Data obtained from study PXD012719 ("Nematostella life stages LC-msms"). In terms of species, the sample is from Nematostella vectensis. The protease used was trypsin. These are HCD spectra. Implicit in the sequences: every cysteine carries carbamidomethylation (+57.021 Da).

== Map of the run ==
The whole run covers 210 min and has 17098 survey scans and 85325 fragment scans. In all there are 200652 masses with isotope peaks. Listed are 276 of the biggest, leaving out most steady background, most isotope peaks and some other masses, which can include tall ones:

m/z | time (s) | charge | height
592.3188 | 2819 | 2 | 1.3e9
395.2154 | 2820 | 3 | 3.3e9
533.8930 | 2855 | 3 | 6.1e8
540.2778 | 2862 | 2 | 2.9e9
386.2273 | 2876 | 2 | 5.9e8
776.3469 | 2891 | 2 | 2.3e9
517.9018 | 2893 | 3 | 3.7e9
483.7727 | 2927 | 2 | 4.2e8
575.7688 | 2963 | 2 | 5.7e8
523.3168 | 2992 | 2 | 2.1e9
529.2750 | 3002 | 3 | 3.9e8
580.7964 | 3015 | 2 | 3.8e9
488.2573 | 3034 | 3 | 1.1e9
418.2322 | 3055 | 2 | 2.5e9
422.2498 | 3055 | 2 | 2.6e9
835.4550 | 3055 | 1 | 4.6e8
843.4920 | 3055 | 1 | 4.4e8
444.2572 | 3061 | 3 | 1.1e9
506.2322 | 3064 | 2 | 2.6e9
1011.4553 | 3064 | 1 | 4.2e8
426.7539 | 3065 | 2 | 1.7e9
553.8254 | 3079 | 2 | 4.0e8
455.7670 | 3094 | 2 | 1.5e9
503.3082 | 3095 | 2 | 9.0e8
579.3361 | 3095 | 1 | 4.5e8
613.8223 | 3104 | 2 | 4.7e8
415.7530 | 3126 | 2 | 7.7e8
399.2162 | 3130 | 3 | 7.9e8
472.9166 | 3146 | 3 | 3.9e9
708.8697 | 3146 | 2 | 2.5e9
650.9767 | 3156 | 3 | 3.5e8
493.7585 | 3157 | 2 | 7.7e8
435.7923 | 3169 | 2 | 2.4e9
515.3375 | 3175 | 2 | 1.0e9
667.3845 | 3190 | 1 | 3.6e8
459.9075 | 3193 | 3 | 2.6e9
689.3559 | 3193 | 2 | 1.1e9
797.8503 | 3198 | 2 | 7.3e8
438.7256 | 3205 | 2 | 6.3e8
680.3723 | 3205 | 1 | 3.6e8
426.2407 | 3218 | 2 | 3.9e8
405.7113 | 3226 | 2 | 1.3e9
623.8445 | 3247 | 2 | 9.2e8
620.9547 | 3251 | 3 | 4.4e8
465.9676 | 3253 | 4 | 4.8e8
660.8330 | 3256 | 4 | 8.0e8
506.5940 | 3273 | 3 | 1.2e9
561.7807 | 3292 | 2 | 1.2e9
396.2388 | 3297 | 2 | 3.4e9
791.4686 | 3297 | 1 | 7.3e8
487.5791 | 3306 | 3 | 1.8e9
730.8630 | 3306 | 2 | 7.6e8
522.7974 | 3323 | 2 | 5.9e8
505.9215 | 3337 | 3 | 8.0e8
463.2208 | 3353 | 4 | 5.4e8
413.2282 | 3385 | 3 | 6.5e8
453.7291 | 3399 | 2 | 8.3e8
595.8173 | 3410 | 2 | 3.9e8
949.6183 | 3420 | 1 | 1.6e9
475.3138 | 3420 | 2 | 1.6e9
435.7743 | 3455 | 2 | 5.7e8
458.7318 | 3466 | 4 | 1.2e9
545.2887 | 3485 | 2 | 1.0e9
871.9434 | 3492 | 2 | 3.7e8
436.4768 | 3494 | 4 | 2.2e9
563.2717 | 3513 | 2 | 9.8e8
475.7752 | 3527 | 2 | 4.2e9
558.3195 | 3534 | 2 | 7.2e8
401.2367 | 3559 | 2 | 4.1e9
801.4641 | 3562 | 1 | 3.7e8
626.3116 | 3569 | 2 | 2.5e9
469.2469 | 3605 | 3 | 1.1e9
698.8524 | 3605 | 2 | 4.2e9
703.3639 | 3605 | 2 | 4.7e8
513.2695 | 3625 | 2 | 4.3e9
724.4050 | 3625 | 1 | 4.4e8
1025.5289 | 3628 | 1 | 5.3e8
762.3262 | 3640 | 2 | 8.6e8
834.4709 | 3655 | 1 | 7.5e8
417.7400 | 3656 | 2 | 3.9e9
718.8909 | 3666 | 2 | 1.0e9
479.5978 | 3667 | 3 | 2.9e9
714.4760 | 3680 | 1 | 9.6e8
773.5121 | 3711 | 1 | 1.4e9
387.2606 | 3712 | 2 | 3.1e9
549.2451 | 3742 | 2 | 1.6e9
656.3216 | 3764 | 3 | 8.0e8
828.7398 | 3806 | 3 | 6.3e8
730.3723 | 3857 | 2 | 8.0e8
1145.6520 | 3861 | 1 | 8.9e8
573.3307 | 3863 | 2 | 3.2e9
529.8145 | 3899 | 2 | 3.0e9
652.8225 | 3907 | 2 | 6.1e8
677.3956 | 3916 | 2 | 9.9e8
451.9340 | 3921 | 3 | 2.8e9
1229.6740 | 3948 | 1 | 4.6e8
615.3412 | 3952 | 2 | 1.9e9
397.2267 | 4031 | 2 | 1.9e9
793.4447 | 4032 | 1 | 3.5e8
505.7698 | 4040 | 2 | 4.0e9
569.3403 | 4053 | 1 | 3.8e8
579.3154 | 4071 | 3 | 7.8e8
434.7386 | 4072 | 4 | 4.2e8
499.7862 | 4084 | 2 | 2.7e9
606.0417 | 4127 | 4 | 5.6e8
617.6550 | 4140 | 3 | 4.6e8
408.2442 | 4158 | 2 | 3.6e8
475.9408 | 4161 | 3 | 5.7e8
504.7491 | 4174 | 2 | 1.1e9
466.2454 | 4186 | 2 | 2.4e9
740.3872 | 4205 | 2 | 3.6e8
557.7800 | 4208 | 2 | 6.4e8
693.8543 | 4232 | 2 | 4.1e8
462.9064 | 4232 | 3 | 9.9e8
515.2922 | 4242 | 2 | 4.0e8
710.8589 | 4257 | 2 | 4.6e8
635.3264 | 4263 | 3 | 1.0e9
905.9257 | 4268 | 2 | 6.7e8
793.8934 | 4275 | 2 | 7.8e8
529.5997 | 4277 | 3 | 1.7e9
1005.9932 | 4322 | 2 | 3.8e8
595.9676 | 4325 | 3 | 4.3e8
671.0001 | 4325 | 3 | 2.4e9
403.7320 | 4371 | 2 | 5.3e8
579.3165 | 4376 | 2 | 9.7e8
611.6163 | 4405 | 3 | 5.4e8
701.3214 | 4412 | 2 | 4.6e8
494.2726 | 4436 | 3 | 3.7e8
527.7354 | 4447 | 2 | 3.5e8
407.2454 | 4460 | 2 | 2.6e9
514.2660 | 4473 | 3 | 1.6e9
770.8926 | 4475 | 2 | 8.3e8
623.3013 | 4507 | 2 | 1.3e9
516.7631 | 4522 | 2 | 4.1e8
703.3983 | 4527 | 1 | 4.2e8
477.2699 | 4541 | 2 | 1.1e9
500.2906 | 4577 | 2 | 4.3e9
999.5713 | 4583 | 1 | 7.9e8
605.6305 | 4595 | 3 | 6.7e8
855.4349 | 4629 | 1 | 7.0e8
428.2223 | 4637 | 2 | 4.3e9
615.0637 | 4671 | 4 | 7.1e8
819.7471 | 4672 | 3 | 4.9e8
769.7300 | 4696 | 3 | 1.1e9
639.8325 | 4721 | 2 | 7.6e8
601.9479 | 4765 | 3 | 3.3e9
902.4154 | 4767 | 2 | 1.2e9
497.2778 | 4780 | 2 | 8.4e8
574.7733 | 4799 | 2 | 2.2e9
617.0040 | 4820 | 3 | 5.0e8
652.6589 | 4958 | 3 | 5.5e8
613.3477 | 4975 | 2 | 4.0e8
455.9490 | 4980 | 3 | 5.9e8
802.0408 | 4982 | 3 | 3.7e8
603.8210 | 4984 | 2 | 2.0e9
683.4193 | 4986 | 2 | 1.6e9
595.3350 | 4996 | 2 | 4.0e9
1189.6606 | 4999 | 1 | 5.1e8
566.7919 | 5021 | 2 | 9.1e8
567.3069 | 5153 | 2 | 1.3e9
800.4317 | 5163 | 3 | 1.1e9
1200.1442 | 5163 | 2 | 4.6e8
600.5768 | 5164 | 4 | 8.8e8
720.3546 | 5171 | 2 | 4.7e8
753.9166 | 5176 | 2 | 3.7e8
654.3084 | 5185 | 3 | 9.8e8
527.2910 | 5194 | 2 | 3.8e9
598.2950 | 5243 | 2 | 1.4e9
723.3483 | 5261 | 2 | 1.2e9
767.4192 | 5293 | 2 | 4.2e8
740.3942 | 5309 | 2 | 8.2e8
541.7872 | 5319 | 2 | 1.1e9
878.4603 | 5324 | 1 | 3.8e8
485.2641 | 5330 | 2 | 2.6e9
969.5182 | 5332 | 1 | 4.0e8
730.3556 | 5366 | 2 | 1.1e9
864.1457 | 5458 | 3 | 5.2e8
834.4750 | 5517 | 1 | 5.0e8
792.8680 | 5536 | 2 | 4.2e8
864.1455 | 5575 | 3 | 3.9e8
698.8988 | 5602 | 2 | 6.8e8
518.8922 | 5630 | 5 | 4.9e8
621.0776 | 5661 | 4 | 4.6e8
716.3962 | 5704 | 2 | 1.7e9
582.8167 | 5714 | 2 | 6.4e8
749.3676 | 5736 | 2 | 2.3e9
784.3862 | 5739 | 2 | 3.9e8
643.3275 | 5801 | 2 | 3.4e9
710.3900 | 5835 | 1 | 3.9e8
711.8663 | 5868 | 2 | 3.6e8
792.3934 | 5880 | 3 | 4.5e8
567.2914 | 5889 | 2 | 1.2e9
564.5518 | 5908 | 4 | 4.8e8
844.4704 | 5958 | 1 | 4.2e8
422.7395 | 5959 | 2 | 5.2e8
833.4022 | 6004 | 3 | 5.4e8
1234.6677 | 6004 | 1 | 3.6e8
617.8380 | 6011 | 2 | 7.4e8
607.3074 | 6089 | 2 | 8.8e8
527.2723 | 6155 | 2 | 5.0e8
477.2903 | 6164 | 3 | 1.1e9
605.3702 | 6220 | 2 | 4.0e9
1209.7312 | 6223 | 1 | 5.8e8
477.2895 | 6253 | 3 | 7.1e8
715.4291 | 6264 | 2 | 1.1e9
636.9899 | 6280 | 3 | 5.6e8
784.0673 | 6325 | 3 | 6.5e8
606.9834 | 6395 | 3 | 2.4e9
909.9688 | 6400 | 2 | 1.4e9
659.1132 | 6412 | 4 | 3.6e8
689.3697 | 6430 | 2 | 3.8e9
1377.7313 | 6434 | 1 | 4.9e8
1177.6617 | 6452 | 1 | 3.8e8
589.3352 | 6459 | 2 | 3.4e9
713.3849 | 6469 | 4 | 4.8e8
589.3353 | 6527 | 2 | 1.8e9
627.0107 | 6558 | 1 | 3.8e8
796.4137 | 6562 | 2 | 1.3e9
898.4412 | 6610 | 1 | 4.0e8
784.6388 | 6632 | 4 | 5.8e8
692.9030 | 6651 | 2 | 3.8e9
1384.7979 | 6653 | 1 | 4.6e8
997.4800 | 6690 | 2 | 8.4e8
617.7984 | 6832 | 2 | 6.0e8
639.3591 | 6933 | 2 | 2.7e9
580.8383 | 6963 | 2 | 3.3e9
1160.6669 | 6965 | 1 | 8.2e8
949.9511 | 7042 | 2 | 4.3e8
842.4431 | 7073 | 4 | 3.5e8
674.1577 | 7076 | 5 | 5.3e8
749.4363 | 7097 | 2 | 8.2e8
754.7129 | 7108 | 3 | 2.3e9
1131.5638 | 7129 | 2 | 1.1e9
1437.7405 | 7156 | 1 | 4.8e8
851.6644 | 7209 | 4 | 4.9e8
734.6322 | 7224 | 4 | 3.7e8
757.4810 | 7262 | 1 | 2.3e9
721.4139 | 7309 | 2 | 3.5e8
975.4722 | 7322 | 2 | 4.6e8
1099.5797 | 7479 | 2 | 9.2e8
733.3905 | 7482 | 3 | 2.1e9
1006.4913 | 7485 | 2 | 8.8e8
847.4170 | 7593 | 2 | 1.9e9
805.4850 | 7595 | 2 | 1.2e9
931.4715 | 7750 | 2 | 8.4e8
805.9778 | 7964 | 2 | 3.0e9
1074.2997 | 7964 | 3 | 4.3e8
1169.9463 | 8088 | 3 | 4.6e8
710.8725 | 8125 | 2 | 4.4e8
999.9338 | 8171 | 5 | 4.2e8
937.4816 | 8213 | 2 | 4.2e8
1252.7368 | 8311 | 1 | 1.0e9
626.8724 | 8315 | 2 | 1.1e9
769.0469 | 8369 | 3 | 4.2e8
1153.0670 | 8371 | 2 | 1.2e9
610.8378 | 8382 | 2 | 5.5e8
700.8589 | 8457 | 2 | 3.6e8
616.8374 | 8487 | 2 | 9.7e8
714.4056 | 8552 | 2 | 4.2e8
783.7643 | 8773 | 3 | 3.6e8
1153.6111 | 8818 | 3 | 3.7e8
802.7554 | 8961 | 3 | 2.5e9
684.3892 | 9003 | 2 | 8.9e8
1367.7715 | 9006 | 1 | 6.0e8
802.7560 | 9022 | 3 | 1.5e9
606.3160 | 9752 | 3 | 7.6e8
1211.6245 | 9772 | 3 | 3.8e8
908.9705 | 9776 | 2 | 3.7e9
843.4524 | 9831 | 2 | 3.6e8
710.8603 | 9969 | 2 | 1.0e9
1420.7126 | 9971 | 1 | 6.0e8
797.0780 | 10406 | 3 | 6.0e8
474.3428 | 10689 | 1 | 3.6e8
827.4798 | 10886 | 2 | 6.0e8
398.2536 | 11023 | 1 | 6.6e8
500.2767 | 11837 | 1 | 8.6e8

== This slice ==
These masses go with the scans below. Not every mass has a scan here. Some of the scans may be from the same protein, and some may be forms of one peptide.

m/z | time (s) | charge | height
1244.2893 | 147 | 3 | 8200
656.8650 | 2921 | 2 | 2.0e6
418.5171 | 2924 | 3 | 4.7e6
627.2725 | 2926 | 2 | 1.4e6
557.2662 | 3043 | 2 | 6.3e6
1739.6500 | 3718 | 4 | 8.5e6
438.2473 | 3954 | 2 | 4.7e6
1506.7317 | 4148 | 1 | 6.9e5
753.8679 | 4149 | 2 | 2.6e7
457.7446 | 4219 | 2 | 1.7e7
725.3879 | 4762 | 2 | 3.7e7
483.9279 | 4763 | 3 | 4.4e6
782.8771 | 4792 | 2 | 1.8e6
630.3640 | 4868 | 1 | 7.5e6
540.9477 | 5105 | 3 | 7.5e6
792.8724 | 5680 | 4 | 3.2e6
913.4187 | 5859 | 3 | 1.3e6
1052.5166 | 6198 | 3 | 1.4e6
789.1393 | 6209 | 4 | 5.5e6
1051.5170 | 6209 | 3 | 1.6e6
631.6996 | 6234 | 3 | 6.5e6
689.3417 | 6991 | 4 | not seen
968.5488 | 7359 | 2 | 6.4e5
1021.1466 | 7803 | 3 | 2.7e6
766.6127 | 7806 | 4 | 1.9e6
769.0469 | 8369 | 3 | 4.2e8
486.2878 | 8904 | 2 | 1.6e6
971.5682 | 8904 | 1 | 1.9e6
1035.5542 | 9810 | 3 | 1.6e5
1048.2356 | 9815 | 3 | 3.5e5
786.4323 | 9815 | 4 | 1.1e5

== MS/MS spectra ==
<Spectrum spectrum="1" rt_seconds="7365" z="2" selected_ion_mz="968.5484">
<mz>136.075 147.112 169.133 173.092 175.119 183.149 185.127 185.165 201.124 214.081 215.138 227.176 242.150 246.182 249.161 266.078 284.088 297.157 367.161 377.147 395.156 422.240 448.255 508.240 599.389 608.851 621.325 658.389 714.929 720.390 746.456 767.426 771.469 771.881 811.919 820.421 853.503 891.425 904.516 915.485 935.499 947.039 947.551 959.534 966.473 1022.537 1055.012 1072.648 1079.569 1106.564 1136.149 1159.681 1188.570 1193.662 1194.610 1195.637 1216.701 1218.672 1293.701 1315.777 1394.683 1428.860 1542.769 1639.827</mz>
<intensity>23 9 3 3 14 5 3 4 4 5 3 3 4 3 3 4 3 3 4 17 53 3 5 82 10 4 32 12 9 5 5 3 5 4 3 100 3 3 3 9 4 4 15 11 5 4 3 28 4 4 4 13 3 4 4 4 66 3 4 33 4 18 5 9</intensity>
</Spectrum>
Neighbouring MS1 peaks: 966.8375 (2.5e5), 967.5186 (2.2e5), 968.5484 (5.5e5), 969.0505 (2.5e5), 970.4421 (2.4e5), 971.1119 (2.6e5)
Peak labels: 175.119 is y1 | 599.389 is y5 | 746.456 is y6 | 1072.648 is y9 | 1159.681 is y10 | 1216.701 is y11 | 608.851 is y11(2+) | 1315.777 is y12 | 658.389 is y12(2+) | 1428.860 is y13 | 714.929 is y13(2+) | 771.469 is y14(2+) | 395.156 is b3 | 508.240 is b4 | 621.325 is b5 | 720.390 is b6 | 214.081 is b2-18 | 377.147 is b3-18 | 367.161 is a3 | 959.534 is p-18(2+) | 215.138 is internal TL | 227.176 is internal LL | 136.075 is imm. Y
Peptide: [Carbamyl]-STYLLVGSPTKFPTLIR (high, 90%)

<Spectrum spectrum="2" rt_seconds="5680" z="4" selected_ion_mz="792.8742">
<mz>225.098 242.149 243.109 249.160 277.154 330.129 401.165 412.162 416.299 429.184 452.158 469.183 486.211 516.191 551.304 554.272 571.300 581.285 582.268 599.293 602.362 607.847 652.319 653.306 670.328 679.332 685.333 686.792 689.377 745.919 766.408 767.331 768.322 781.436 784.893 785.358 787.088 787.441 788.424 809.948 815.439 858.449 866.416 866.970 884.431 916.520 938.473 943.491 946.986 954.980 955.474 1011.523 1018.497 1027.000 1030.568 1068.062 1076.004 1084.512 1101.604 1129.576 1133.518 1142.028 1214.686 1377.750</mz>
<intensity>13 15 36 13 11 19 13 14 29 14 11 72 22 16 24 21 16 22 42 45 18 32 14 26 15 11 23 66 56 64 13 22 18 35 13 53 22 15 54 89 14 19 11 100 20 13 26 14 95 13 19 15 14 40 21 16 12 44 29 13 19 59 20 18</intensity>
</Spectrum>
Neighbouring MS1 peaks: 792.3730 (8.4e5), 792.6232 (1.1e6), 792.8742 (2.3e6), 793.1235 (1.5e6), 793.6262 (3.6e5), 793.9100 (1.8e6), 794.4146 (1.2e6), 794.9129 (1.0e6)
Peak labels: 416.299 is y3 | 602.362 is y5 | 788.424 is y7 | 916.520 is y8 | 1030.568 is y9 | 1101.604 is y10 | 551.304 is y10(2+) | 1214.686 is y11 | 607.847 is y11(2+) | 1377.750 is y12 | 689.377 is y12(2+) | 745.919 is y13(2+) | 781.436 is y14(2+) | 809.948 is y15(2+) | 866.970 is y16(2+) | 946.986 is y17(2+) | 1027.000 is y18(2+) | 1084.512 is y19(2+) | 1142.028 is y20(2+) | 243.109 is b2 | 429.184 is b3 | 486.211 is b4 | 599.293 is b5 | 670.328 is b6 | 785.358 is b7 | 884.431 is b8 | 858.449 is y16-17(2+) | 938.473 is y17-17(2+) | 1018.497 is y18-17(2+) | 1076.004 is y19-17(2+) | 1133.518 is y20-17(2+) | 225.098 is b2-18 | 412.162 is b3-17 | 469.183 is b4-17 | 581.285 is b5-18 | 582.268 is b5-17 | 652.319 is b6-18 | 653.306 is b6-17 | 866.416 is b8-18 | 571.300 is a5 | 242.149 is internal GIA | 249.160 is internal LY-28 | 277.154 is internal LY | 330.129 is internal DVD | 401.165 is internal ADVD
Peptide: QNWGIADVDDCCNGALYLANKGEADIKR selected as M+2 (very high, 99%)

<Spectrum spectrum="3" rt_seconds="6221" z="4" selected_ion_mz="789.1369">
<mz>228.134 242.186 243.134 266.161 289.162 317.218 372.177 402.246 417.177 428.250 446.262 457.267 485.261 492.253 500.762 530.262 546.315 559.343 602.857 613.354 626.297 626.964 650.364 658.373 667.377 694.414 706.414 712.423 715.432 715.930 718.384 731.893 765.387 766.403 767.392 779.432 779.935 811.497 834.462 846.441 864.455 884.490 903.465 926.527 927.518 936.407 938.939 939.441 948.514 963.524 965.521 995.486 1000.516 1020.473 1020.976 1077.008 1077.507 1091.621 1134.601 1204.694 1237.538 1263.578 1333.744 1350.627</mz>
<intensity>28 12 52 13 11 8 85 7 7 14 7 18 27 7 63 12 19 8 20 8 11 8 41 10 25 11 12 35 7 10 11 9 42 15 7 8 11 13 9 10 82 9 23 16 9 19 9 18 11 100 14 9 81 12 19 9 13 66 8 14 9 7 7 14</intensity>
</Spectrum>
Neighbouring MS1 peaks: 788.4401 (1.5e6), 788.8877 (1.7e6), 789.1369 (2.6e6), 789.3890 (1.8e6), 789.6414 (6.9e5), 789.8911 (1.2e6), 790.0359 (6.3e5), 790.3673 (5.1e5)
Peak labels: 718.384 is y6 | 846.441 is y8 | 903.465 is y9 | 1000.516 is y10 | 500.762 is y10(2+) | 266.161 is b2 | 938.939 is b15(2+) | 626.297 is b15(3+) | 1020.473 is b16(2+) | 1077.008 is b17(2+) | 492.253 is y10-17(2+) | 939.441 is b15(2+) M+1 | 1020.976 is b16(2+) M+1 | 1077.507 is b17(2+) M+1
Peptide: HKPMYQEMIDKFNVDYLPGGATQNSIR selected as M+1 (high, 85%); else HKPMYQEMIDKFN[Deamidated]VDYLPGGATQNSIR (very low, 5%)
A deamidated peptide is hard to tell from a heavier isotope of the unmodified one.

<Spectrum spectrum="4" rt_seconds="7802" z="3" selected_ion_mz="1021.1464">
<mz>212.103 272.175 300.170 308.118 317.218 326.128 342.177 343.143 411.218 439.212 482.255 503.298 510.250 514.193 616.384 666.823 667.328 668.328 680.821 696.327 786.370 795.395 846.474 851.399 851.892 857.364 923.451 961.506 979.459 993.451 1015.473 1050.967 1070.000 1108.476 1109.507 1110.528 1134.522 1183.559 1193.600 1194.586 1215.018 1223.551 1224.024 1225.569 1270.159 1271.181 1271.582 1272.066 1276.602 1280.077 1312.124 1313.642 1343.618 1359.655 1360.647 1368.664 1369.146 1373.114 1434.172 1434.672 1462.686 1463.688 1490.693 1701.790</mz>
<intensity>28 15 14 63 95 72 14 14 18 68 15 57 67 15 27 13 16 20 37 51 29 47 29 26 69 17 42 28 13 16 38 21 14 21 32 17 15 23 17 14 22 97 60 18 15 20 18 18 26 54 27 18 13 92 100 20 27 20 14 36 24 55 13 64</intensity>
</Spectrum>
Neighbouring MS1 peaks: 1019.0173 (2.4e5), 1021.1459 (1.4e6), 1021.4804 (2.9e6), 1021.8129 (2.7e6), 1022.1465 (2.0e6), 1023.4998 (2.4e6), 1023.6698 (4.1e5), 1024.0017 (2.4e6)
Peak labels: 317.218 is y3 | 503.298 is y4 | 616.384 is y5 | 846.474 is y7 | 961.506 is y8 | 1359.655 is y11 | 1490.693 is y12 | 1701.790 is y14 | 851.399 is y14(2+) | 1070.000 is y17(2+) | 1183.559 is y19(2+) | 1276.602 is y20(2+) | 1312.124 is y21(2+) | 1368.664 is y22(2+) | 1434.172 is y23(2+) | 1462.686 is y24(2+) | 326.128 is b3 | 439.212 is b4 | 510.250 is b5 | 696.327 is b6 | 795.395 is b7 | 923.451 is b8 | 1360.647 is b11 | 680.821 is b11(2+) | 786.370 is b13(2+) | 851.892 is b14(2+) | 993.451 is b16(2+) | 1050.967 is b17(2+) | 1108.476 is b18(2+) | 1223.551 is b20(2+) | 1280.077 is b21(2+) | 1373.114 is b22(2+) | 308.118 is b3-18 | 1343.618 is b11-17 | 1215.018 is b20-17(2+) | 411.218 is a4 | 482.255 is a5 | 1015.473 is p-17(3+) | 212.103 is internal PN | 272.175 is internal LW-28 | 300.170 is internal LW | 343.143 is internal PNM | 514.193 is internal PWDD | 1434.672 is y23(2+) M+1
Peptide: HGMLAWVQWNHPNMPWDDTELWIGK (very high, 99%)

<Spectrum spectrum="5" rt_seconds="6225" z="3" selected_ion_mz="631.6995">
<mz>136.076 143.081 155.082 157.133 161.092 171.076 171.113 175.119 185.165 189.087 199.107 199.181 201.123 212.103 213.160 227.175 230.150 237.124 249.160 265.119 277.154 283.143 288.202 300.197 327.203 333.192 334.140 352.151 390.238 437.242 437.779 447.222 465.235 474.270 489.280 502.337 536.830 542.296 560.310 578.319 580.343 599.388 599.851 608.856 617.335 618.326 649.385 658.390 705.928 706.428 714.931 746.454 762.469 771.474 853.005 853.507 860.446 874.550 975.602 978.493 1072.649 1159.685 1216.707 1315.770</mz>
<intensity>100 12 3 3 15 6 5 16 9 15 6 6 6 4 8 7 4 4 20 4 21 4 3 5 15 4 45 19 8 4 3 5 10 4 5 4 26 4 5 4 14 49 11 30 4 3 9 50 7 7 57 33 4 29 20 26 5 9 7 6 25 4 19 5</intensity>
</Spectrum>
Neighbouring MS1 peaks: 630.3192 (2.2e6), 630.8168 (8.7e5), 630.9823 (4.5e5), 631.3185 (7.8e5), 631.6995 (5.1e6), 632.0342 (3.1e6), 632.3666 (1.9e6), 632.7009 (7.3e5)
Against scan 1, this peptide measures about 43.01 Da lighter. The peaks in common include that scan's y9, y10, y11, y11(2+), y12, y12(2+), y13(2+) and y14(2+). Moved by the same mass: that scan's b3 to 352.151, b4 to 465.235, b5 to 578.319.
Peak labels: 175.119 is y1 | 288.202 is y2 | 502.337 is y4 | 599.388 is y5 | 300.197 is y5(2+) | 746.454 is y6 | 874.550 is y7 | 437.779 is y7(2+) | 975.602 is y8 | 1072.649 is y9 | 536.830 is y9(2+) | 1159.685 is y10 | 580.343 is y10(2+) | 1216.707 is y11 | 608.856 is y11(2+) | 1315.770 is y12 | 658.390 is y12(2+) | 714.931 is y13(2+) | 771.474 is y14(2+) | 853.005 is y15(2+) | 189.087 is b2 | 352.151 is b3 | 465.235 is b4 | 578.319 is b5 | 599.851 is y11-18(2+) | 649.385 is y12-18(2+) | 705.928 is y13-18(2+) | 762.469 is y14-18(2+) | 171.076 is b2-18 | 334.140 is b3-18 | 447.222 is b4-18 | 560.310 is b5-18 | 161.092 is a2 | 437.242 is a4 | 171.113 is internal PT-28 | 185.165 is internal LV-28 | 199.107 is internal PT | 199.181 is internal LL-28 | 213.160 is internal LV | 227.175 is internal LL | 230.150 is internal TK | 237.124 is internal TY-28 | 249.160 is internal YL-28 | 265.119 is internal TY | 277.154 is internal YL | 327.203 is internal PTK | 390.238 is internal YLL | 474.270 is internal PTKF | 136.076 is imm. Y | 706.428 is y13-18(2+) M+1 | 853.507 is y15(2+) M+1
Peptide: STYLLVGSPTKFPTLIR (very high, 99%)

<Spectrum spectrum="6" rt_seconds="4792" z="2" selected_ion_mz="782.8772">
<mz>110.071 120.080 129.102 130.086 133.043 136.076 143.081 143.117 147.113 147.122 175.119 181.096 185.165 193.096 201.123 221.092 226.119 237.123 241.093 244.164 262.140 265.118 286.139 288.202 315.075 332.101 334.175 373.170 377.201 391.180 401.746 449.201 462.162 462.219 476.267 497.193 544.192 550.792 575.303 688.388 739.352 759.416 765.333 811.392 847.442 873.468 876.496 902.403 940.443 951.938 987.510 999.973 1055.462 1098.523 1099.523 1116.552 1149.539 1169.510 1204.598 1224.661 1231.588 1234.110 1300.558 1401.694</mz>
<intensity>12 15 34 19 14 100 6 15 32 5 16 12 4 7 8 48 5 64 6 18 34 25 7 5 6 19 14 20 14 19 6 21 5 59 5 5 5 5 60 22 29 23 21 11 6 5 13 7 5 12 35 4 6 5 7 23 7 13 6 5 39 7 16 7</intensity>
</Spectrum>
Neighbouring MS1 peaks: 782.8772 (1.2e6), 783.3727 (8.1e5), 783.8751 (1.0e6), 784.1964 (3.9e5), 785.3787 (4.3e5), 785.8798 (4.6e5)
Peak labels: 147.113 is y1 | 262.140 is y2 | 391.180 is y3 | 462.219 is y4 | 575.303 is y5 | 688.388 is y6 | 759.416 is y7 | 873.468 is y8 | 987.510 is y9 | 1116.552 is y10 | 1231.588 is y11 | 1401.694 is y13 | 221.092 is b2 | 334.175 is b3 | 449.201 is b4 | 129.102 is y1-18 | 130.086 is y1-17 | 373.170 is y3-18 | 1099.523 is y10-17 | 193.096 is a2 | 286.139 is internal GLD | 136.076 is imm. Y
Peptide: YGLDENNAILAEDK (very high, 99%)

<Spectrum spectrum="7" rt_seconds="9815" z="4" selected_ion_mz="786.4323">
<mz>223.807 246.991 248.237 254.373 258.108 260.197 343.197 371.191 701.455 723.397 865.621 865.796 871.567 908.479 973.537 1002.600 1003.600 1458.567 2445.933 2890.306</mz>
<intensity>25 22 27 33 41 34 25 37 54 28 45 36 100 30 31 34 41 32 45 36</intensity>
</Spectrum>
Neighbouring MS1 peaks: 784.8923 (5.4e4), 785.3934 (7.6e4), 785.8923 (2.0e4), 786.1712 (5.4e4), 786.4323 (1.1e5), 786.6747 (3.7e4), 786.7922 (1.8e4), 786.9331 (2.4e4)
Peak labels: 260.197 is y2 | 701.455 is y6 | 871.567 is y8 | 1002.600 is y9 | 258.108 is b3 | 371.191 is b4 | 723.397 is b8-18 | 908.479 is b10-18 | 343.197 is a4 | 1003.600 is y9 M+1
Peptide: AADLVATVGQNNPYSQAVLVQMGIVQTLLK selected as M+1 (low, 55%)

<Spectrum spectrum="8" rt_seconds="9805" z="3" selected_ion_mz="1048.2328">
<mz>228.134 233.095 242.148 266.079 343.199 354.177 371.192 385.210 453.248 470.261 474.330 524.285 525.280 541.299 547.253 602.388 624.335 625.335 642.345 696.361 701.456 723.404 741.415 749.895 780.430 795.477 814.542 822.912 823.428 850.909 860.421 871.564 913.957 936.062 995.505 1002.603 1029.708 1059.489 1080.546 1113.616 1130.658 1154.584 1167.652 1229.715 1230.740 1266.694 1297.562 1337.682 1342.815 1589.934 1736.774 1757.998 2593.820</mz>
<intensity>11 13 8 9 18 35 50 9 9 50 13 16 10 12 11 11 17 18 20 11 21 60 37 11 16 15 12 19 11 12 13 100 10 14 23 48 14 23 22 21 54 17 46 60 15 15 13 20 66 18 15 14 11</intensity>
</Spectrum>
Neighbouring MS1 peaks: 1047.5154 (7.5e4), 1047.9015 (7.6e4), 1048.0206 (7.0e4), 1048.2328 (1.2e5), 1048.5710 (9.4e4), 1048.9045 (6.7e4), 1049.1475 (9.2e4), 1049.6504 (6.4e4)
Peak labels: 474.330 is y4 | 602.388 is y5 | 701.456 is y6 | 814.542 is y7 | 871.564 is y8 | 1002.603 is y9 | 1130.658 is y10 | 1342.815 is y12 | 371.192 is b4 | 470.261 is b5 | 541.299 is b6 | 642.345 is b7 | 741.415 is b8 | 1154.584 is b12 | 624.335 is b7-18 | 723.404 is b8-18 | 780.430 is b9-18 | 343.199 is a4 | 228.134 is internal VQ | 547.253 is internal PYSQA | 625.335 is b7-18 M+1
Peptide: AADLVATVGQNNPYSQAVLVQMGIVQTLLK selected as M+1 (moderate, 65%); else AADLVATVGQNNPYSQ[Deamidated]AVLVQMGIVQTLLK (very low, 25%)
A deamidated peptide is hard to tell from a heavier isotope of the unmodified one.

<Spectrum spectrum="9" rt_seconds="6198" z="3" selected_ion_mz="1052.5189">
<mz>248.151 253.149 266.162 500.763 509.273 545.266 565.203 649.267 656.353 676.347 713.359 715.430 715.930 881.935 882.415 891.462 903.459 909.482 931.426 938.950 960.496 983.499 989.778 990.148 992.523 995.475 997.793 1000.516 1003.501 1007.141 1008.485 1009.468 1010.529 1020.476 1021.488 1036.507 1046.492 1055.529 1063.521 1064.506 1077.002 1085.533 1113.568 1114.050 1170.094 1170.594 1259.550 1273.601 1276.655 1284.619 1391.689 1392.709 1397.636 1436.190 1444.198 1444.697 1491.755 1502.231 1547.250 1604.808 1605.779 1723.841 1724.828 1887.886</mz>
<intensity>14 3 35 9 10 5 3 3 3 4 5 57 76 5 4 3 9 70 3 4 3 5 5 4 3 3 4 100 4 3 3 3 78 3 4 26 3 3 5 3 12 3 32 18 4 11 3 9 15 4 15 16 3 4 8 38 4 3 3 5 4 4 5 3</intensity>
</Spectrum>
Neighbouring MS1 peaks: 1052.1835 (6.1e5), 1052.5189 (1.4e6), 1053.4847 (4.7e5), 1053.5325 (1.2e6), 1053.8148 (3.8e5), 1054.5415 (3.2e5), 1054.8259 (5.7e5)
Peak labels: 903.459 is y9 | 1000.516 is y10 | 500.763 is y10(2+) | 1276.655 is y12 | 1391.689 is y13 | 1604.808 is y15 | 1444.198 is y25(2+) | 266.162 is b2 | 938.950 is b15(2+) | 1020.476 is b16(2+) | 1077.002 is b17(2+) | 983.499 is y10-17 | 248.151 is b2-18 | 649.267 is internal PMYQE | 1444.697 is y25(2+) M+1
Peptide: HKPMYQEMIDKFNVDYLPGGATQNSIR selected as M+3 (high, 90%)

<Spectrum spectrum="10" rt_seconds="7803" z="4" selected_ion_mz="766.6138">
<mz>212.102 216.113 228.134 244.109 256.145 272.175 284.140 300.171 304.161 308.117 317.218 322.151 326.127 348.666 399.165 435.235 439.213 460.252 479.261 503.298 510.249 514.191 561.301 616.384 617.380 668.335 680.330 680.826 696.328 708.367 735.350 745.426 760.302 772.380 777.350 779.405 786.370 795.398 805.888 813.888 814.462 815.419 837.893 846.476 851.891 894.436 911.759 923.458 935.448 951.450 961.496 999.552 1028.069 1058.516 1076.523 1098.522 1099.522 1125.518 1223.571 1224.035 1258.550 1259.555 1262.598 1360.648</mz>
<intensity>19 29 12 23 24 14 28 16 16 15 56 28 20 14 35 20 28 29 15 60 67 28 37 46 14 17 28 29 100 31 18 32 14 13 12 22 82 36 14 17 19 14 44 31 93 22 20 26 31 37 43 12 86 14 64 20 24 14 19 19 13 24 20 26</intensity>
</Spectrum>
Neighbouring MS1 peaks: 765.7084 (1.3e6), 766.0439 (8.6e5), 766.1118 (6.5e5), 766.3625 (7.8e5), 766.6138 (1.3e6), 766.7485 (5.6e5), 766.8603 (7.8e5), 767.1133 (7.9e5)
Peak labels: 317.218 is y3 | 503.298 is y4 | 616.384 is y5 | 745.426 is y6 | 846.476 is y7 | 961.496 is y8 | 1076.523 is y9 | 1262.598 is y10 | 680.330 is y11(2+) | 326.127 is b3 | 439.213 is b4 | 510.249 is b5 | 696.328 is b6 | 348.666 is b6(2+) | 795.398 is b7 | 923.458 is b8 | 1223.571 is b10 | 1360.648 is b11 | 680.826 is b11(2+) | 786.370 is b13(2+) | 851.891 is b14(2+) | 1058.516 is y9-18 | 1125.518 is y18-17(2+) | 308.117 is b3-18 | 668.335 is a6 | 212.102 is internal PN | 228.134 is internal VQ | 256.145 is internal PW-28 | 272.175 is internal LW-28 | 284.140 is internal PW | 300.171 is internal LW | 399.165 is internal PWD | 514.191 is internal PWDD
Peptide: HGMLAWVQWNHPNMPWDDTELWIGK selected as M+2 (very high, 99%)

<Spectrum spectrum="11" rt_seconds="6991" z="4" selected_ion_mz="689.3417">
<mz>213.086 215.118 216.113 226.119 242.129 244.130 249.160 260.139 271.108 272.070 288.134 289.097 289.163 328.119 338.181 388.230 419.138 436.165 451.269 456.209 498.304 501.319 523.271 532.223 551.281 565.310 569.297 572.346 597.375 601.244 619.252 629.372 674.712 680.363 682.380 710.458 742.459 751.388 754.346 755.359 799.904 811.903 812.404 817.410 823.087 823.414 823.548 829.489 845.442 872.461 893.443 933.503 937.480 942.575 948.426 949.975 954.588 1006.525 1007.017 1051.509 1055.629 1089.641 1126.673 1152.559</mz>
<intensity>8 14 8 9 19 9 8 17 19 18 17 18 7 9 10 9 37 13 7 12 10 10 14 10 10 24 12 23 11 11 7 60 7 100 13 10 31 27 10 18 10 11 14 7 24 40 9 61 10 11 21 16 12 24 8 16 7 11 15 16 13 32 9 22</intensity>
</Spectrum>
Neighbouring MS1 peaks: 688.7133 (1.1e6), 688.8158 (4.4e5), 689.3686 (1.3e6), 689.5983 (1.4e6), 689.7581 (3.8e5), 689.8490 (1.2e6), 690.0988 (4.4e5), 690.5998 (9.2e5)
Peak labels: 338.181 is y2 | 451.269 is y3 | 565.310 is y4 | 751.388 is y5 | 937.480 is y6 | 1051.509 is y7 | 1152.559 is y8 | 755.359 is y11(2+) | 811.903 is y12(2+) | 893.443 is y13(2+) | 949.975 is y14(2+) | 1006.525 is y15(2+) | 823.087 is y19(3+) | 288.134 is b2 | 680.363 is b11(2+) | 260.139 is a2 | 456.209 is internal PDDK | 569.297 is internal PDDKL | 682.380 is internal PDDKLL | 812.404 is y12(2+) M+1 | 823.414 is y19(3+) M+1
Peptide: WTPDDKLLYINDKTNWWNLYR (high, 90%)
Looks chimeric with: QCFLSLGALVNR/2 at m/z 689.36, with 289.097 is b2 | 289.163 is y2 | 388.230 is y3 | 436.165 is b3 | 501.319 is y4 | 629.372 is y6 | 742.459 is y7 | 829.489 is y8 | 942.575 is y9 | 1089.641 is y10

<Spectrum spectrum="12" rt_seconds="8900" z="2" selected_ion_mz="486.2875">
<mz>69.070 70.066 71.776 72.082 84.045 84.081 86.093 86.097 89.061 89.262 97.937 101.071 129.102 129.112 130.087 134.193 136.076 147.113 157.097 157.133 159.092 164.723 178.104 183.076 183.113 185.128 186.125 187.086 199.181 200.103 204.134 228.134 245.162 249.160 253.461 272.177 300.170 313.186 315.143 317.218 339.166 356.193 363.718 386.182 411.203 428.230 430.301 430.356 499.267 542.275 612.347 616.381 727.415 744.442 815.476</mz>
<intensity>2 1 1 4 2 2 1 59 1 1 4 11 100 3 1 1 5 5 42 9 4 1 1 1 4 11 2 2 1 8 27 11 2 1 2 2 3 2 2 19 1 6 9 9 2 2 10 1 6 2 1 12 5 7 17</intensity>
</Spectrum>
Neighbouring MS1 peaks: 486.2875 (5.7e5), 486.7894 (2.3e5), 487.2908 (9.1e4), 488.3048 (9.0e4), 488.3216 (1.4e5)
Peak labels: 147.113 is y1 | 204.134 is y2 | 317.218 is y3 | 430.301 is y4 | 616.381 is y5 | 744.442 is y6 | 815.476 is y7 | 157.097 is b1 | 228.134 is b2 | 356.193 is b3 | 542.275 is b4 | 130.087 is y1-17 | 186.125 is y2-18 | 727.415 is y6-17 | 339.166 is b3-17 | 129.102 is a1 | 200.103 is internal AQ | 272.177 is internal WL-28 | 300.170 is internal WL | 315.143 is internal QW | 386.182 is internal AQW | 428.230 is internal QWL | 499.267 is internal AQWL | 84.045 is imm. Q-17 | 84.081 is imm. K-17 | 86.097 is imm. L/I | 101.071 is imm. Q | 159.092 is imm. W
Peptide: [Carbamyl]-IAQWLLGK (high, 90%)

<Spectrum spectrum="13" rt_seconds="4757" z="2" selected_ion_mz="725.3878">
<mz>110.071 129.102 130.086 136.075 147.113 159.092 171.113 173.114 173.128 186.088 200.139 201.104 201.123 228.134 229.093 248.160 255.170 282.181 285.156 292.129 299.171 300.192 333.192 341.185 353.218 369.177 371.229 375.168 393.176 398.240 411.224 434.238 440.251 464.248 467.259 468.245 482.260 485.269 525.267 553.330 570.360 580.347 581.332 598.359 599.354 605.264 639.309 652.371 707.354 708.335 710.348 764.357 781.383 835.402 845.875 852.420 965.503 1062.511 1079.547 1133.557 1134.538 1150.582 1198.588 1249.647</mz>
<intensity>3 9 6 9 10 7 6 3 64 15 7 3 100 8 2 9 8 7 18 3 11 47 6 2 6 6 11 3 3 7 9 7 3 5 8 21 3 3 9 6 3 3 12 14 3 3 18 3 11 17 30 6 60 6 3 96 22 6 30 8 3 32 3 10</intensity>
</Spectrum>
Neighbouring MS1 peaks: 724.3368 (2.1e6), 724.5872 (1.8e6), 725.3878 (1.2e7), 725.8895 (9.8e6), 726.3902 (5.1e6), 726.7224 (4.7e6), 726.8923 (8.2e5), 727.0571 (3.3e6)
Peak labels: 147.113 is y1 | 248.160 is y2 | 411.224 is y3 | 525.267 is y4 | 639.309 is y5 | 710.348 is y6 | 781.383 is y7 | 852.420 is y8 | 965.503 is y9 | 1079.547 is y10 | 1150.582 is y11 | 1249.647 is y12 | 201.123 is b2 | 300.192 is b3 | 371.229 is b4 | 485.269 is b5 | 598.359 is b6 | 129.102 is y1-18 | 130.086 is y1-17 | 764.357 is y7-17 | 1062.511 is y10-17 | 1133.557 is y11-17 | 282.181 is b3-18 | 353.218 is b4-18 | 467.259 is b5-18 | 468.245 is b5-17 | 580.347 is b6-18 | 581.332 is b6-17 | 652.371 is b7-17 | 173.128 is a2 | 570.360 is a6 | 171.113 is internal VA | 186.088 is internal AN | 200.139 is internal NL-28 | 228.134 is internal NL | 229.093 is internal NN | 285.156 is internal VAN | 299.171 is internal ANL | 398.240 is internal LVAN | 136.075 is imm. Y
Peptide: SLVANLAAANNYTK (very high, 99%)

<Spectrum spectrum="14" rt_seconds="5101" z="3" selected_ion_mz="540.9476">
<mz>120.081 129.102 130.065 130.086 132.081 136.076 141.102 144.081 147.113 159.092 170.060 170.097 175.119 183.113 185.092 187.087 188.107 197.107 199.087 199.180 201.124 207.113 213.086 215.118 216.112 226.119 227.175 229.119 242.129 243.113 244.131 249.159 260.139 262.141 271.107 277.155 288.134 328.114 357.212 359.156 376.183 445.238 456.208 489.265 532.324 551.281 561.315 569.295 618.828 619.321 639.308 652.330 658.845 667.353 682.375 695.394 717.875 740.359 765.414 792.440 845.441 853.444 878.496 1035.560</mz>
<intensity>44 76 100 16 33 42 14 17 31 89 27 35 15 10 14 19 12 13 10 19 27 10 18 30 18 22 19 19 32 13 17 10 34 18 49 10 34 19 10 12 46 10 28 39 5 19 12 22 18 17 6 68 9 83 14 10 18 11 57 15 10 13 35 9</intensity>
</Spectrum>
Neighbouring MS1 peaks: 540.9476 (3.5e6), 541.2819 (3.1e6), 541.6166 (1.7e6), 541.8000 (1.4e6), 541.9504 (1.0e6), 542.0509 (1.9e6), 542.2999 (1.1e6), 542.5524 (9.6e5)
Peak labels: 147.113 is y1 | 262.141 is y2 | 376.183 is y3 | 489.265 is y4 | 652.330 is y5 | 765.414 is y6 | 878.496 is y7 | 561.315 is y9(2+) | 618.828 is y10(2+) | 667.353 is y11(2+) | 445.238 is y11(3+) | 717.875 is y12(2+) | 288.134 is b2 | 129.102 is y1-18 | 130.086 is y1-17 | 244.131 is y2-18 | 359.156 is y3-17 | 658.845 is y11-17(2+) | 260.139 is a2 | 185.092 is internal PD-28 | 199.180 is internal LL-28 | 213.086 is internal PD | 227.175 is internal LL | 249.159 is internal LY-28 | 277.155 is internal LY | 328.114 is internal PDD | 357.212 is internal DKL | 456.208 is internal PDDK | 569.295 is internal PDDKL | 682.375 is internal PDDKLL | 136.076 is imm. Y | 159.092 is imm. W
Peptide: WTPDDKLLYINDK (very high, 99%)

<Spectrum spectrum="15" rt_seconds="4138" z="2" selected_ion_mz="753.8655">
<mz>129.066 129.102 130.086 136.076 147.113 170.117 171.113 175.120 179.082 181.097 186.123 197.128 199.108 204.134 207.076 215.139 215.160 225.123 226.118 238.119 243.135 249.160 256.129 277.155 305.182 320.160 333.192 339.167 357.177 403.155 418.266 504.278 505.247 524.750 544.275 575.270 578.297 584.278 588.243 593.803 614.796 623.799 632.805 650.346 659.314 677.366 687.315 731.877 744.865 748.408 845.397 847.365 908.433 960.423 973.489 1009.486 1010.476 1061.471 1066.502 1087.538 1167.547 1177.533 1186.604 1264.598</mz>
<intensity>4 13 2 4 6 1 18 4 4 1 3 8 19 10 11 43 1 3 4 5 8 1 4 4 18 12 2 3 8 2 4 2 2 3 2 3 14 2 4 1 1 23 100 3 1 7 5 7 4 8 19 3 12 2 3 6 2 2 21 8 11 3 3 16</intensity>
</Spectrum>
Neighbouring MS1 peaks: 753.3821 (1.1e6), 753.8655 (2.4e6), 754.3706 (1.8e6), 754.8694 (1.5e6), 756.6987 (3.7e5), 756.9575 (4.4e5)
Peak labels: 147.113 is y1 | 204.134 is y2 | 305.182 is y3 | 418.266 is y4 | 578.297 is y5 | 677.366 is y6 | 748.408 is y7 | 908.433 is y8 | 1009.486 is y9 | 505.247 is y9(2+) | 1066.502 is y10 | 1167.547 is y11 | 584.278 is y11(2+) | 1264.598 is y12 | 632.805 is y12(2+) | 243.135 is b2 | 129.102 is y1-18 | 130.086 is y1-17 | 186.123 is y2-18 | 524.750 is y10-18(2+) | 575.270 is y11-18(2+) | 623.799 is y12-18(2+) | 225.123 is b2-18 | 215.139 is a2 | 744.865 is p-18(2+) | 171.113 is internal AV | 181.097 is internal PT-18 | 199.108 is internal PT | 238.119 is internal PTG-18 | 256.129 is internal PTG | 357.177 is internal PTGT | 588.243 is internal PTGTCA
Peptide: EIPTGTCAVCITGK (very high, 99%)

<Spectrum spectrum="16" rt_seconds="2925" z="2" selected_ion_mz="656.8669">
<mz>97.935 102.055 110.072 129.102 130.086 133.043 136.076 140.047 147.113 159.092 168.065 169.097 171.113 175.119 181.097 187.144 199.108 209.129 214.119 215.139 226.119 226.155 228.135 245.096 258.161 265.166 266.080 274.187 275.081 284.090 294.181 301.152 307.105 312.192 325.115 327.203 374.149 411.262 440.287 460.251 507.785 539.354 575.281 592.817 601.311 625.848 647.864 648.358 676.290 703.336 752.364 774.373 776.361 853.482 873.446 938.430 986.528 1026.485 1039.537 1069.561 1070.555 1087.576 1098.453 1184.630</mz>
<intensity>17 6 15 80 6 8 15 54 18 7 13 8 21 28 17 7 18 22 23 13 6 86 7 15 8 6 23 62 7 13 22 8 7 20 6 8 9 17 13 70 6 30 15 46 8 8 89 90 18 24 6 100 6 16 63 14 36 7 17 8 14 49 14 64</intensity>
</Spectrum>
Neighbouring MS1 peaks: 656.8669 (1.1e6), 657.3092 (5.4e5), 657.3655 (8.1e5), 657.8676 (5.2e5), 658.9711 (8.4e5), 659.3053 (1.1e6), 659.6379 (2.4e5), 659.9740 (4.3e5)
Peak labels: 175.119 is y1 | 274.187 is y2 | 460.251 is y4 | 575.281 is y5 | 703.336 is y6 | 774.373 is y7 | 873.446 is y8 | 986.528 is y9 | 1087.576 is y10 | 1184.630 is y11 | 592.817 is y11(2+) | 226.155 is b2 | 327.203 is b3 | 440.287 is b4 | 539.354 is b5 | 853.482 is b8 | 1039.537 is b10 | 1069.561 is y10-18 | 1070.555 is y10-17 | 209.129 is b2-17 | 647.864 is p-18(2+) | 648.358 is p-17(2+) | 171.113 is internal VA | 181.097 is internal PT-18 | 187.144 is internal TL-28 | 199.108 is internal PT | 215.139 is internal TL | 294.181 is internal PTL-18 | 312.192 is internal PTL | 411.262 is internal PTLV | 102.055 is imm. E
Peptide: KPTLVAQDGEVR (very high, 99%)

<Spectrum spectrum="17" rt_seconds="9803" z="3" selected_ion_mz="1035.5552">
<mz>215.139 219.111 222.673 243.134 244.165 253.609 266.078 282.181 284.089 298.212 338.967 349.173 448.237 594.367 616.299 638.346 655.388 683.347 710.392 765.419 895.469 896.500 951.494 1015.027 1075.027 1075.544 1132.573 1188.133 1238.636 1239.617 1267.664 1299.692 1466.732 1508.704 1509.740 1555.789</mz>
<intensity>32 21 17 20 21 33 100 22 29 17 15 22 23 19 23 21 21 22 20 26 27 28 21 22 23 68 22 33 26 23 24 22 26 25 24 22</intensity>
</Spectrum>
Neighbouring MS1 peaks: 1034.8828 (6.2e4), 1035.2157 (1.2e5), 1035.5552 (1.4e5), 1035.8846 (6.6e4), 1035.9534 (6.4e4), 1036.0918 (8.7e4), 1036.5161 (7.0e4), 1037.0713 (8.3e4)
Peak labels: 765.419 is y6 | 1238.636 is y11 | 1466.732 is y13 | 895.469 is y16(2+) | 1075.027 is y20(2+) | 1188.133 is y22(2+) | 243.134 is b2 | 215.139 is a2
Peptide: LELSEGVLLGMGNPLLDISATVDKDFLDK selected as M+2 (high, 85%)

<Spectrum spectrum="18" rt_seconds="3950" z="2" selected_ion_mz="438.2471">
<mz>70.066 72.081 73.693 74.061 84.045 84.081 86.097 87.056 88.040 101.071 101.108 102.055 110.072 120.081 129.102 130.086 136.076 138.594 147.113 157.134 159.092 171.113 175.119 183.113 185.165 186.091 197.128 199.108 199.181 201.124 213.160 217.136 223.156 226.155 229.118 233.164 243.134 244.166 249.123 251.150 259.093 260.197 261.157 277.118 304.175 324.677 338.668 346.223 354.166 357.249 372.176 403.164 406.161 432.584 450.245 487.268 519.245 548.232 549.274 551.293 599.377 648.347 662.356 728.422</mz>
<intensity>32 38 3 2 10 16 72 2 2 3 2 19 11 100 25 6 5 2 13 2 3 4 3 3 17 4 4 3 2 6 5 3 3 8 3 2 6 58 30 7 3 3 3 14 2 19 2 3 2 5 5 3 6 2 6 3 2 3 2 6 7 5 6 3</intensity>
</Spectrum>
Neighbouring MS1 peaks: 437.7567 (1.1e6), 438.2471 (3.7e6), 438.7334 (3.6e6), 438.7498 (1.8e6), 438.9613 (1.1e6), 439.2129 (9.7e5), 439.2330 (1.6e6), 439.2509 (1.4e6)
Peak labels: 147.113 is y1 | 244.166 is y2 | 357.249 is y3 | 599.377 is y5 | 728.422 is y6 | 277.118 is b2 | 406.161 is b3 | 519.245 is b4 | 129.102 is y1-18 | 130.086 is y1-17 | 226.155 is y2-18 | 249.123 is a2 | 243.134 is internal EI | 259.093 is internal EE | 354.166 is internal EEI-18 | 372.176 is internal EEI | 70.066 is imm. P | 84.045 is imm. E-18 | 84.081 is imm. K-17 | 86.097 is imm. L/I | 101.108 is imm. K | 102.055 is imm. E | 120.081 is imm. F
Peptide: FEEIIPK (moderate, 75%); else FEEILPK (very low, 20%)
The I/L forms fit the peaks equally well.

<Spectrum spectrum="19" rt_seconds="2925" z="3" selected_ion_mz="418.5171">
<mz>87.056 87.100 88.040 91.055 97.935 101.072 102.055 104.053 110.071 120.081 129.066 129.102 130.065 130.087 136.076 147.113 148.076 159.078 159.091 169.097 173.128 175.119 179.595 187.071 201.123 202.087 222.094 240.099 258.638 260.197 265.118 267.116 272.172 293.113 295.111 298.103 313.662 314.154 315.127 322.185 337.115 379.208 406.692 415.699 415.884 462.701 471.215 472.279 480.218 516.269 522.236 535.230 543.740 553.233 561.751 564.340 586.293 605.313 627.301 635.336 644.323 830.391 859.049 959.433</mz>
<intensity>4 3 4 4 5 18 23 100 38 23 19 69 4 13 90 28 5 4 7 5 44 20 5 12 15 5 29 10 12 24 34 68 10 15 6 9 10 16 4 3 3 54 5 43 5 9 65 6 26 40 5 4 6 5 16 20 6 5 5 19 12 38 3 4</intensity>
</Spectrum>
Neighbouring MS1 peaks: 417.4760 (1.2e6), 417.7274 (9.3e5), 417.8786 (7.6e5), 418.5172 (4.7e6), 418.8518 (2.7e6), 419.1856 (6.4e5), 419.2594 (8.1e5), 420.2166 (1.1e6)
Peak labels: 175.119 is y1 | 322.185 is y2 | 379.208 is y3 | 516.269 is y4 | 258.638 is y4(2+) | 644.323 is y5 | 830.391 is y7 | 415.699 is y7(2+) | 959.433 is y8 | 480.218 is y8(2+) | 561.751 is y9(2+) | 295.111 is b2 | 627.301 is y5-17 | 314.154 is y5-17(2+) | 406.692 is y7-18(2+) | 471.215 is y8-18(2+) | 553.233 is y9-17(2+) | 267.116 is a2 | 159.078 is internal EG-28 | 187.071 is internal EG | 265.118 is internal YE-28 | 293.113 is internal YE | 315.127 is internal GEQ | 101.072 is imm. Q | 102.055 is imm. E | 104.053 is imm. M | 110.071 is imm. H | 120.081 is imm. F | 136.076 is imm. Y
Peptide: MYEGEQHGFR (very high, 99%)

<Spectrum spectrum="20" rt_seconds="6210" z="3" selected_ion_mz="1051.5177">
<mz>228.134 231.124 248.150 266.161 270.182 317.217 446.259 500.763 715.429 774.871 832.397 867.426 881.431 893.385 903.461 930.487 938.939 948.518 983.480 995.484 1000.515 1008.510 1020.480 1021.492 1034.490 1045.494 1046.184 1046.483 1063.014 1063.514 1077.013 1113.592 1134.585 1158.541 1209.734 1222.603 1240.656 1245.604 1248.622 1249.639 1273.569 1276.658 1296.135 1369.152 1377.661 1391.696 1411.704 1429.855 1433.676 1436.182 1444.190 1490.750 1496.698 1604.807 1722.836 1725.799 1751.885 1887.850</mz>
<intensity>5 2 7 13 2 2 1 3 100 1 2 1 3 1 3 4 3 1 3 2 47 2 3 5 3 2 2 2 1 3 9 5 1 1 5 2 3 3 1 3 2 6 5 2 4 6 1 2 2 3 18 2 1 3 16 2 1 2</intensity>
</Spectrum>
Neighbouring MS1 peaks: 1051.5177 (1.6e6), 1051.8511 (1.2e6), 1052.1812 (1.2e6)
Peak labels: 903.461 is y9 | 1000.515 is y10 | 500.763 is y10(2+) | 1113.592 is y11 | 1276.658 is y12 | 1391.696 is y13 | 1490.750 is y14 | 1604.807 is y15 | 1751.885 is y16 | 1248.622 is y22(2+) | 1444.190 is y25(2+) | 266.161 is b2 | 1158.541 is b9 | 1273.569 is b10 | 774.871 is b12(2+) | 881.431 is b14(2+) | 938.939 is b15(2+) | 1020.480 is b16(2+) | 1077.013 is b17(2+) | 983.480 is y10-17 | 867.426 is y16-18(2+) | 248.150 is b2-18 | 1045.494 is p-18(3+)
Peptide: HKPMYQEMIDKFNVDYLPGGATQNSIR (high, 90%)

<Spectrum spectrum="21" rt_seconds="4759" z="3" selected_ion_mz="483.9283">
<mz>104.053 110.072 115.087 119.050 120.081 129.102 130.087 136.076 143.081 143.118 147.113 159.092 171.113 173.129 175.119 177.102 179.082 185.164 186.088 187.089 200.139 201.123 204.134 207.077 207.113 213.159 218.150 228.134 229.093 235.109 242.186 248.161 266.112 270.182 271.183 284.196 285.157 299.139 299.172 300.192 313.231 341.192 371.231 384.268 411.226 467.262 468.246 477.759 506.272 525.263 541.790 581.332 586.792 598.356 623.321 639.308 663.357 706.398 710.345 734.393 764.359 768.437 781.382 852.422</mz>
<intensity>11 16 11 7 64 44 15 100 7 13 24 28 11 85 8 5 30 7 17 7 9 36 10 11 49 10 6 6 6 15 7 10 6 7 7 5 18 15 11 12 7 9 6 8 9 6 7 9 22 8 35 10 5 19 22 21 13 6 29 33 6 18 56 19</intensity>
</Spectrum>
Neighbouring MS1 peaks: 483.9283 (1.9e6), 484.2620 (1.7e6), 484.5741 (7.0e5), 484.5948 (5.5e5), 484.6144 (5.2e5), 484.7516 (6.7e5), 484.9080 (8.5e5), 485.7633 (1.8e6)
The same neutral mass as scan 13, in a different charge state and at about the same time. Shared peaks include scan 13's y1, y2, y3, y4, y5, y6, y7 and y8.
Peak labels: 147.113 is y1 | 248.161 is y2 | 411.226 is y3 | 525.263 is y4 | 639.308 is y5 | 710.345 is y6 | 781.382 is y7 | 852.422 is y8 | 201.123 is b2 | 300.192 is b3 | 371.231 is b4 | 598.356 is b6 | 129.102 is y1-18 | 130.087 is y1-17 | 764.359 is y7-17 | 467.262 is b5-18 | 468.246 is b5-17 | 581.332 is b6-17 | 173.129 is a2 | 115.087 is internal AA-28 | 143.081 is internal AA | 143.118 is internal VA-28 | 171.113 is internal VA | 185.164 is internal LV-28 | 186.088 is internal AN | 200.139 is internal NL-28 | 213.159 is internal LV | 228.134 is internal NL | 229.093 is internal NN | 284.196 is internal LVA | 285.157 is internal VAN | 299.172 is internal ANL | 136.076 is imm. Y
Peptide: SLVANLAAANNYTK (very high, 99%)

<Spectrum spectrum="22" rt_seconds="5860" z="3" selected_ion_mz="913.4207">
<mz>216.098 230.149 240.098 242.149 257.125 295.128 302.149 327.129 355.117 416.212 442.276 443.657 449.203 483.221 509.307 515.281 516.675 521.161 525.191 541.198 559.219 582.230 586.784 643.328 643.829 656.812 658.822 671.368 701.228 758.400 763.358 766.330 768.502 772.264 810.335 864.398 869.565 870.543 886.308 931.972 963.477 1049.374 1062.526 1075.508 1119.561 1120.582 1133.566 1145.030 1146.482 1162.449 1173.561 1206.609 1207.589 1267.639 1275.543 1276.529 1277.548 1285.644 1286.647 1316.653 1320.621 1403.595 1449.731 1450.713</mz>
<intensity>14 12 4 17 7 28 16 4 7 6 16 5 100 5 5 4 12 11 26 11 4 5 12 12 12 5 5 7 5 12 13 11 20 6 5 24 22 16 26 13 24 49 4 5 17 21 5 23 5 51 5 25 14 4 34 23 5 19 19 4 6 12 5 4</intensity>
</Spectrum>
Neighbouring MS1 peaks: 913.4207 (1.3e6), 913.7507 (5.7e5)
Peak labels: 295.128 is y2 | 449.203 is y4 | 763.358 is y7 | 963.477 is y9 | 1119.561 is y11 | 1206.609 is y12 | 355.117 is b3 | 541.198 is b4 | 701.228 is b5 | 772.264 is b6 | 886.308 is b7 | 443.657 is b7(2+) | 1049.374 is b8 | 525.191 is b8(2+) | 1162.449 is b9 | 1275.543 is b10 | 1403.595 is b11 | 766.330 is b12(2+) | 1145.030 is b20(2+) | 1316.653 is y13-18 | 658.822 is y13-18(2+) | 516.675 is b8-17(2+) | 216.098 is internal QS | 230.149 is internal TK | 242.149 is internal IQ | 257.125 is internal QQ | 302.149 is internal PGF | 416.212 is internal TKGE
Peptide: CGHWCANYIIQQSGVVTKGEPGFE selected as M+1 (very high, 99%)

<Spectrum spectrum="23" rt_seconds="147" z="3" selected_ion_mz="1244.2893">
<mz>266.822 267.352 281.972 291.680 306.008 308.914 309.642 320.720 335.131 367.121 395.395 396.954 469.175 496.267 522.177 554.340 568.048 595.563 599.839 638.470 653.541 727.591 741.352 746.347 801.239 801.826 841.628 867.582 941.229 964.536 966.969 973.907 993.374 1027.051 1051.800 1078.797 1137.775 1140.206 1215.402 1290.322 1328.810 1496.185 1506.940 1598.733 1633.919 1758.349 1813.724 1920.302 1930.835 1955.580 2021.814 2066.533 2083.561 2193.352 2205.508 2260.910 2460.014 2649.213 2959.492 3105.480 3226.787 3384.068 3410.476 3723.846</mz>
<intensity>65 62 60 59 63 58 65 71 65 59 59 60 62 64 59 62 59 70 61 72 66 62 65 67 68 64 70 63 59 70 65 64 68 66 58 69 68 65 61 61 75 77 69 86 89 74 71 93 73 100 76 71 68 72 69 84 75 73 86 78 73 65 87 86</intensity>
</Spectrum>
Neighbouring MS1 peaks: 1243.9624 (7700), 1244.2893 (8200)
Peak labels: no assignments
Peptide: not identified

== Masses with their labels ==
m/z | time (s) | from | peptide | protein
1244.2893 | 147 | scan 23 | no label | -
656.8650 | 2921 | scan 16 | KPTLVAQDGEVR | Adenosine kinase (A7RXR7)
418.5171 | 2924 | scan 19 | MYEGEQHGFR | Peptidase S9 prolyl oligopeptidase catalytic domain-containing protein (A7RWV1)
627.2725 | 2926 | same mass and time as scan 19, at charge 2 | MYEGEQHGFR | Peptidase S9 prolyl oligopeptidase catalytic domain-containing protein (A7RWV1)
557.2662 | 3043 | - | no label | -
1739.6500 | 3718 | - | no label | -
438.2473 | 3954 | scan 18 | FEEIIPK (I or L uncertain) | Peptidase S9 prolyl oligopeptidase catalytic domain-containing protein (A7RWV1)
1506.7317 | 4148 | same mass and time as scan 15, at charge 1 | EIPTGTCAVCITGK | Adenosine kinase (A7RXR7)
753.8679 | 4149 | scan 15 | EIPTGTCAVCITGK | Adenosine kinase (A7RXR7)
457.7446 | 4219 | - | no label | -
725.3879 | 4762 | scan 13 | SLVANLAAANNYTK | Adenosine kinase (A7RXR7)
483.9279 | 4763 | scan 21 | SLVANLAAANNYTK | Adenosine kinase (A7RXR7)
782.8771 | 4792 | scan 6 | YGLDENNAILAEDK | Adenosine kinase (A7RXR7)
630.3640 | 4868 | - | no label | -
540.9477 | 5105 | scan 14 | WTPDDKLLYINDK | Peptidase S9 prolyl oligopeptidase catalytic domain-containing protein (A7RWV1)
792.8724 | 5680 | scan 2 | QNWGIADVDDCCNGALYLANKGEADIKR selected as M+2 | Peptidase S9 prolyl oligopeptidase catalytic domain-containing protein (A7RWV1)
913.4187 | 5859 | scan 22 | CGHWCANYIIQQSGVVTKGEPGFE selected as M+1 | Adenosine kinase (A7RXR7)
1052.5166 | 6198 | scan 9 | HKPMYQEMIDKFNVDYLPGGATQNSIR selected as M+3 | Adenosine kinase (A7RXR7)
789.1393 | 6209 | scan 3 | HKPMYQEMIDKFNVDYLPGGATQNSIR selected as M+1 | Adenosine kinase (A7RXR7)
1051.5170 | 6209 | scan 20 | HKPMYQEMIDKFNVDYLPGGATQNSIR | Adenosine kinase (A7RXR7)
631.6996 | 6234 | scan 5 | STYLLVGSPTKFPTLIR | Peptidase S9 prolyl oligopeptidase catalytic domain-containing protein (A7RWV1)
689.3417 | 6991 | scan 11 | WTPDDKLLYINDKTNWWNLYR | Peptidase S9 prolyl oligopeptidase catalytic domain-containing protein (A7RWV1)
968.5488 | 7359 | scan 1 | [Carbamyl]-STYLLVGSPTKFPTLIR | Peptidase S9 prolyl oligopeptidase catalytic domain-containing protein (A7RWV1)
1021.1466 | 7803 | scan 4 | HGMLAWVQWNHPNMPWDDTELWIGK | Peptidase S9 prolyl oligopeptidase catalytic domain-containing protein (A7RWV1)
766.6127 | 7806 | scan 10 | HGMLAWVQWNHPNMPWDDTELWIGK selected as M+2 | Peptidase S9 prolyl oligopeptidase catalytic domain-containing protein (A7RWV1)
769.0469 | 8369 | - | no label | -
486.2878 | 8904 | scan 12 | [Carbamyl]-IAQWLLGK | Adenosine kinase (A7RXR7)
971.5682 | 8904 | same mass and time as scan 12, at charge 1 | [Carbamyl]-IAQWLLGK | Adenosine kinase (A7RXR7)
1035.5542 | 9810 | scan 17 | LELSEGVLLGMGNPLLDISATVDKDFLDK selected as M+2 | Adenosine kinase (A7RXR7)
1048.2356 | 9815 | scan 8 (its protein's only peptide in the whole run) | AADLVATVGQNNPYSQAVLVQMGIVQTLLK selected as M+1 (uncertain) | Hsp70-binding protein 1 (A7SHD1) (rests on one peptide)
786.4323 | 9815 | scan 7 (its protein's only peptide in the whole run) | AADLVATVGQNNPYSQAVLVQMGIVQTLLK selected as M+1 (uncertain) | Hsp70-binding protein 1 (A7SHD1), if the peptide is right (rests on one peptide)

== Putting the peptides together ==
- Scans 1, 2, 4, 5, 10, 11, 14, 18 and 19: 7 peptides of Peptidase S9 prolyl oligopeptidase catalytic domain-containing protein (NEMVEDRAFT_v1g163628, A7RWV1). These scans cover residues 68-74, 191-215, 244-264, 341-357, 470-497 and 611-620 of its 656 residues.
- Scans 3, 6, 9, 12, 13, 15, 16, 17, 20, 21 and 22: 8 peptides of Adenosine kinase (NEMVEDRAFT_v1g163941, A7RXR7). These scans cover residues 10-87, 125-138, 141-154, 276-287 and 329-352 of its 352 residues.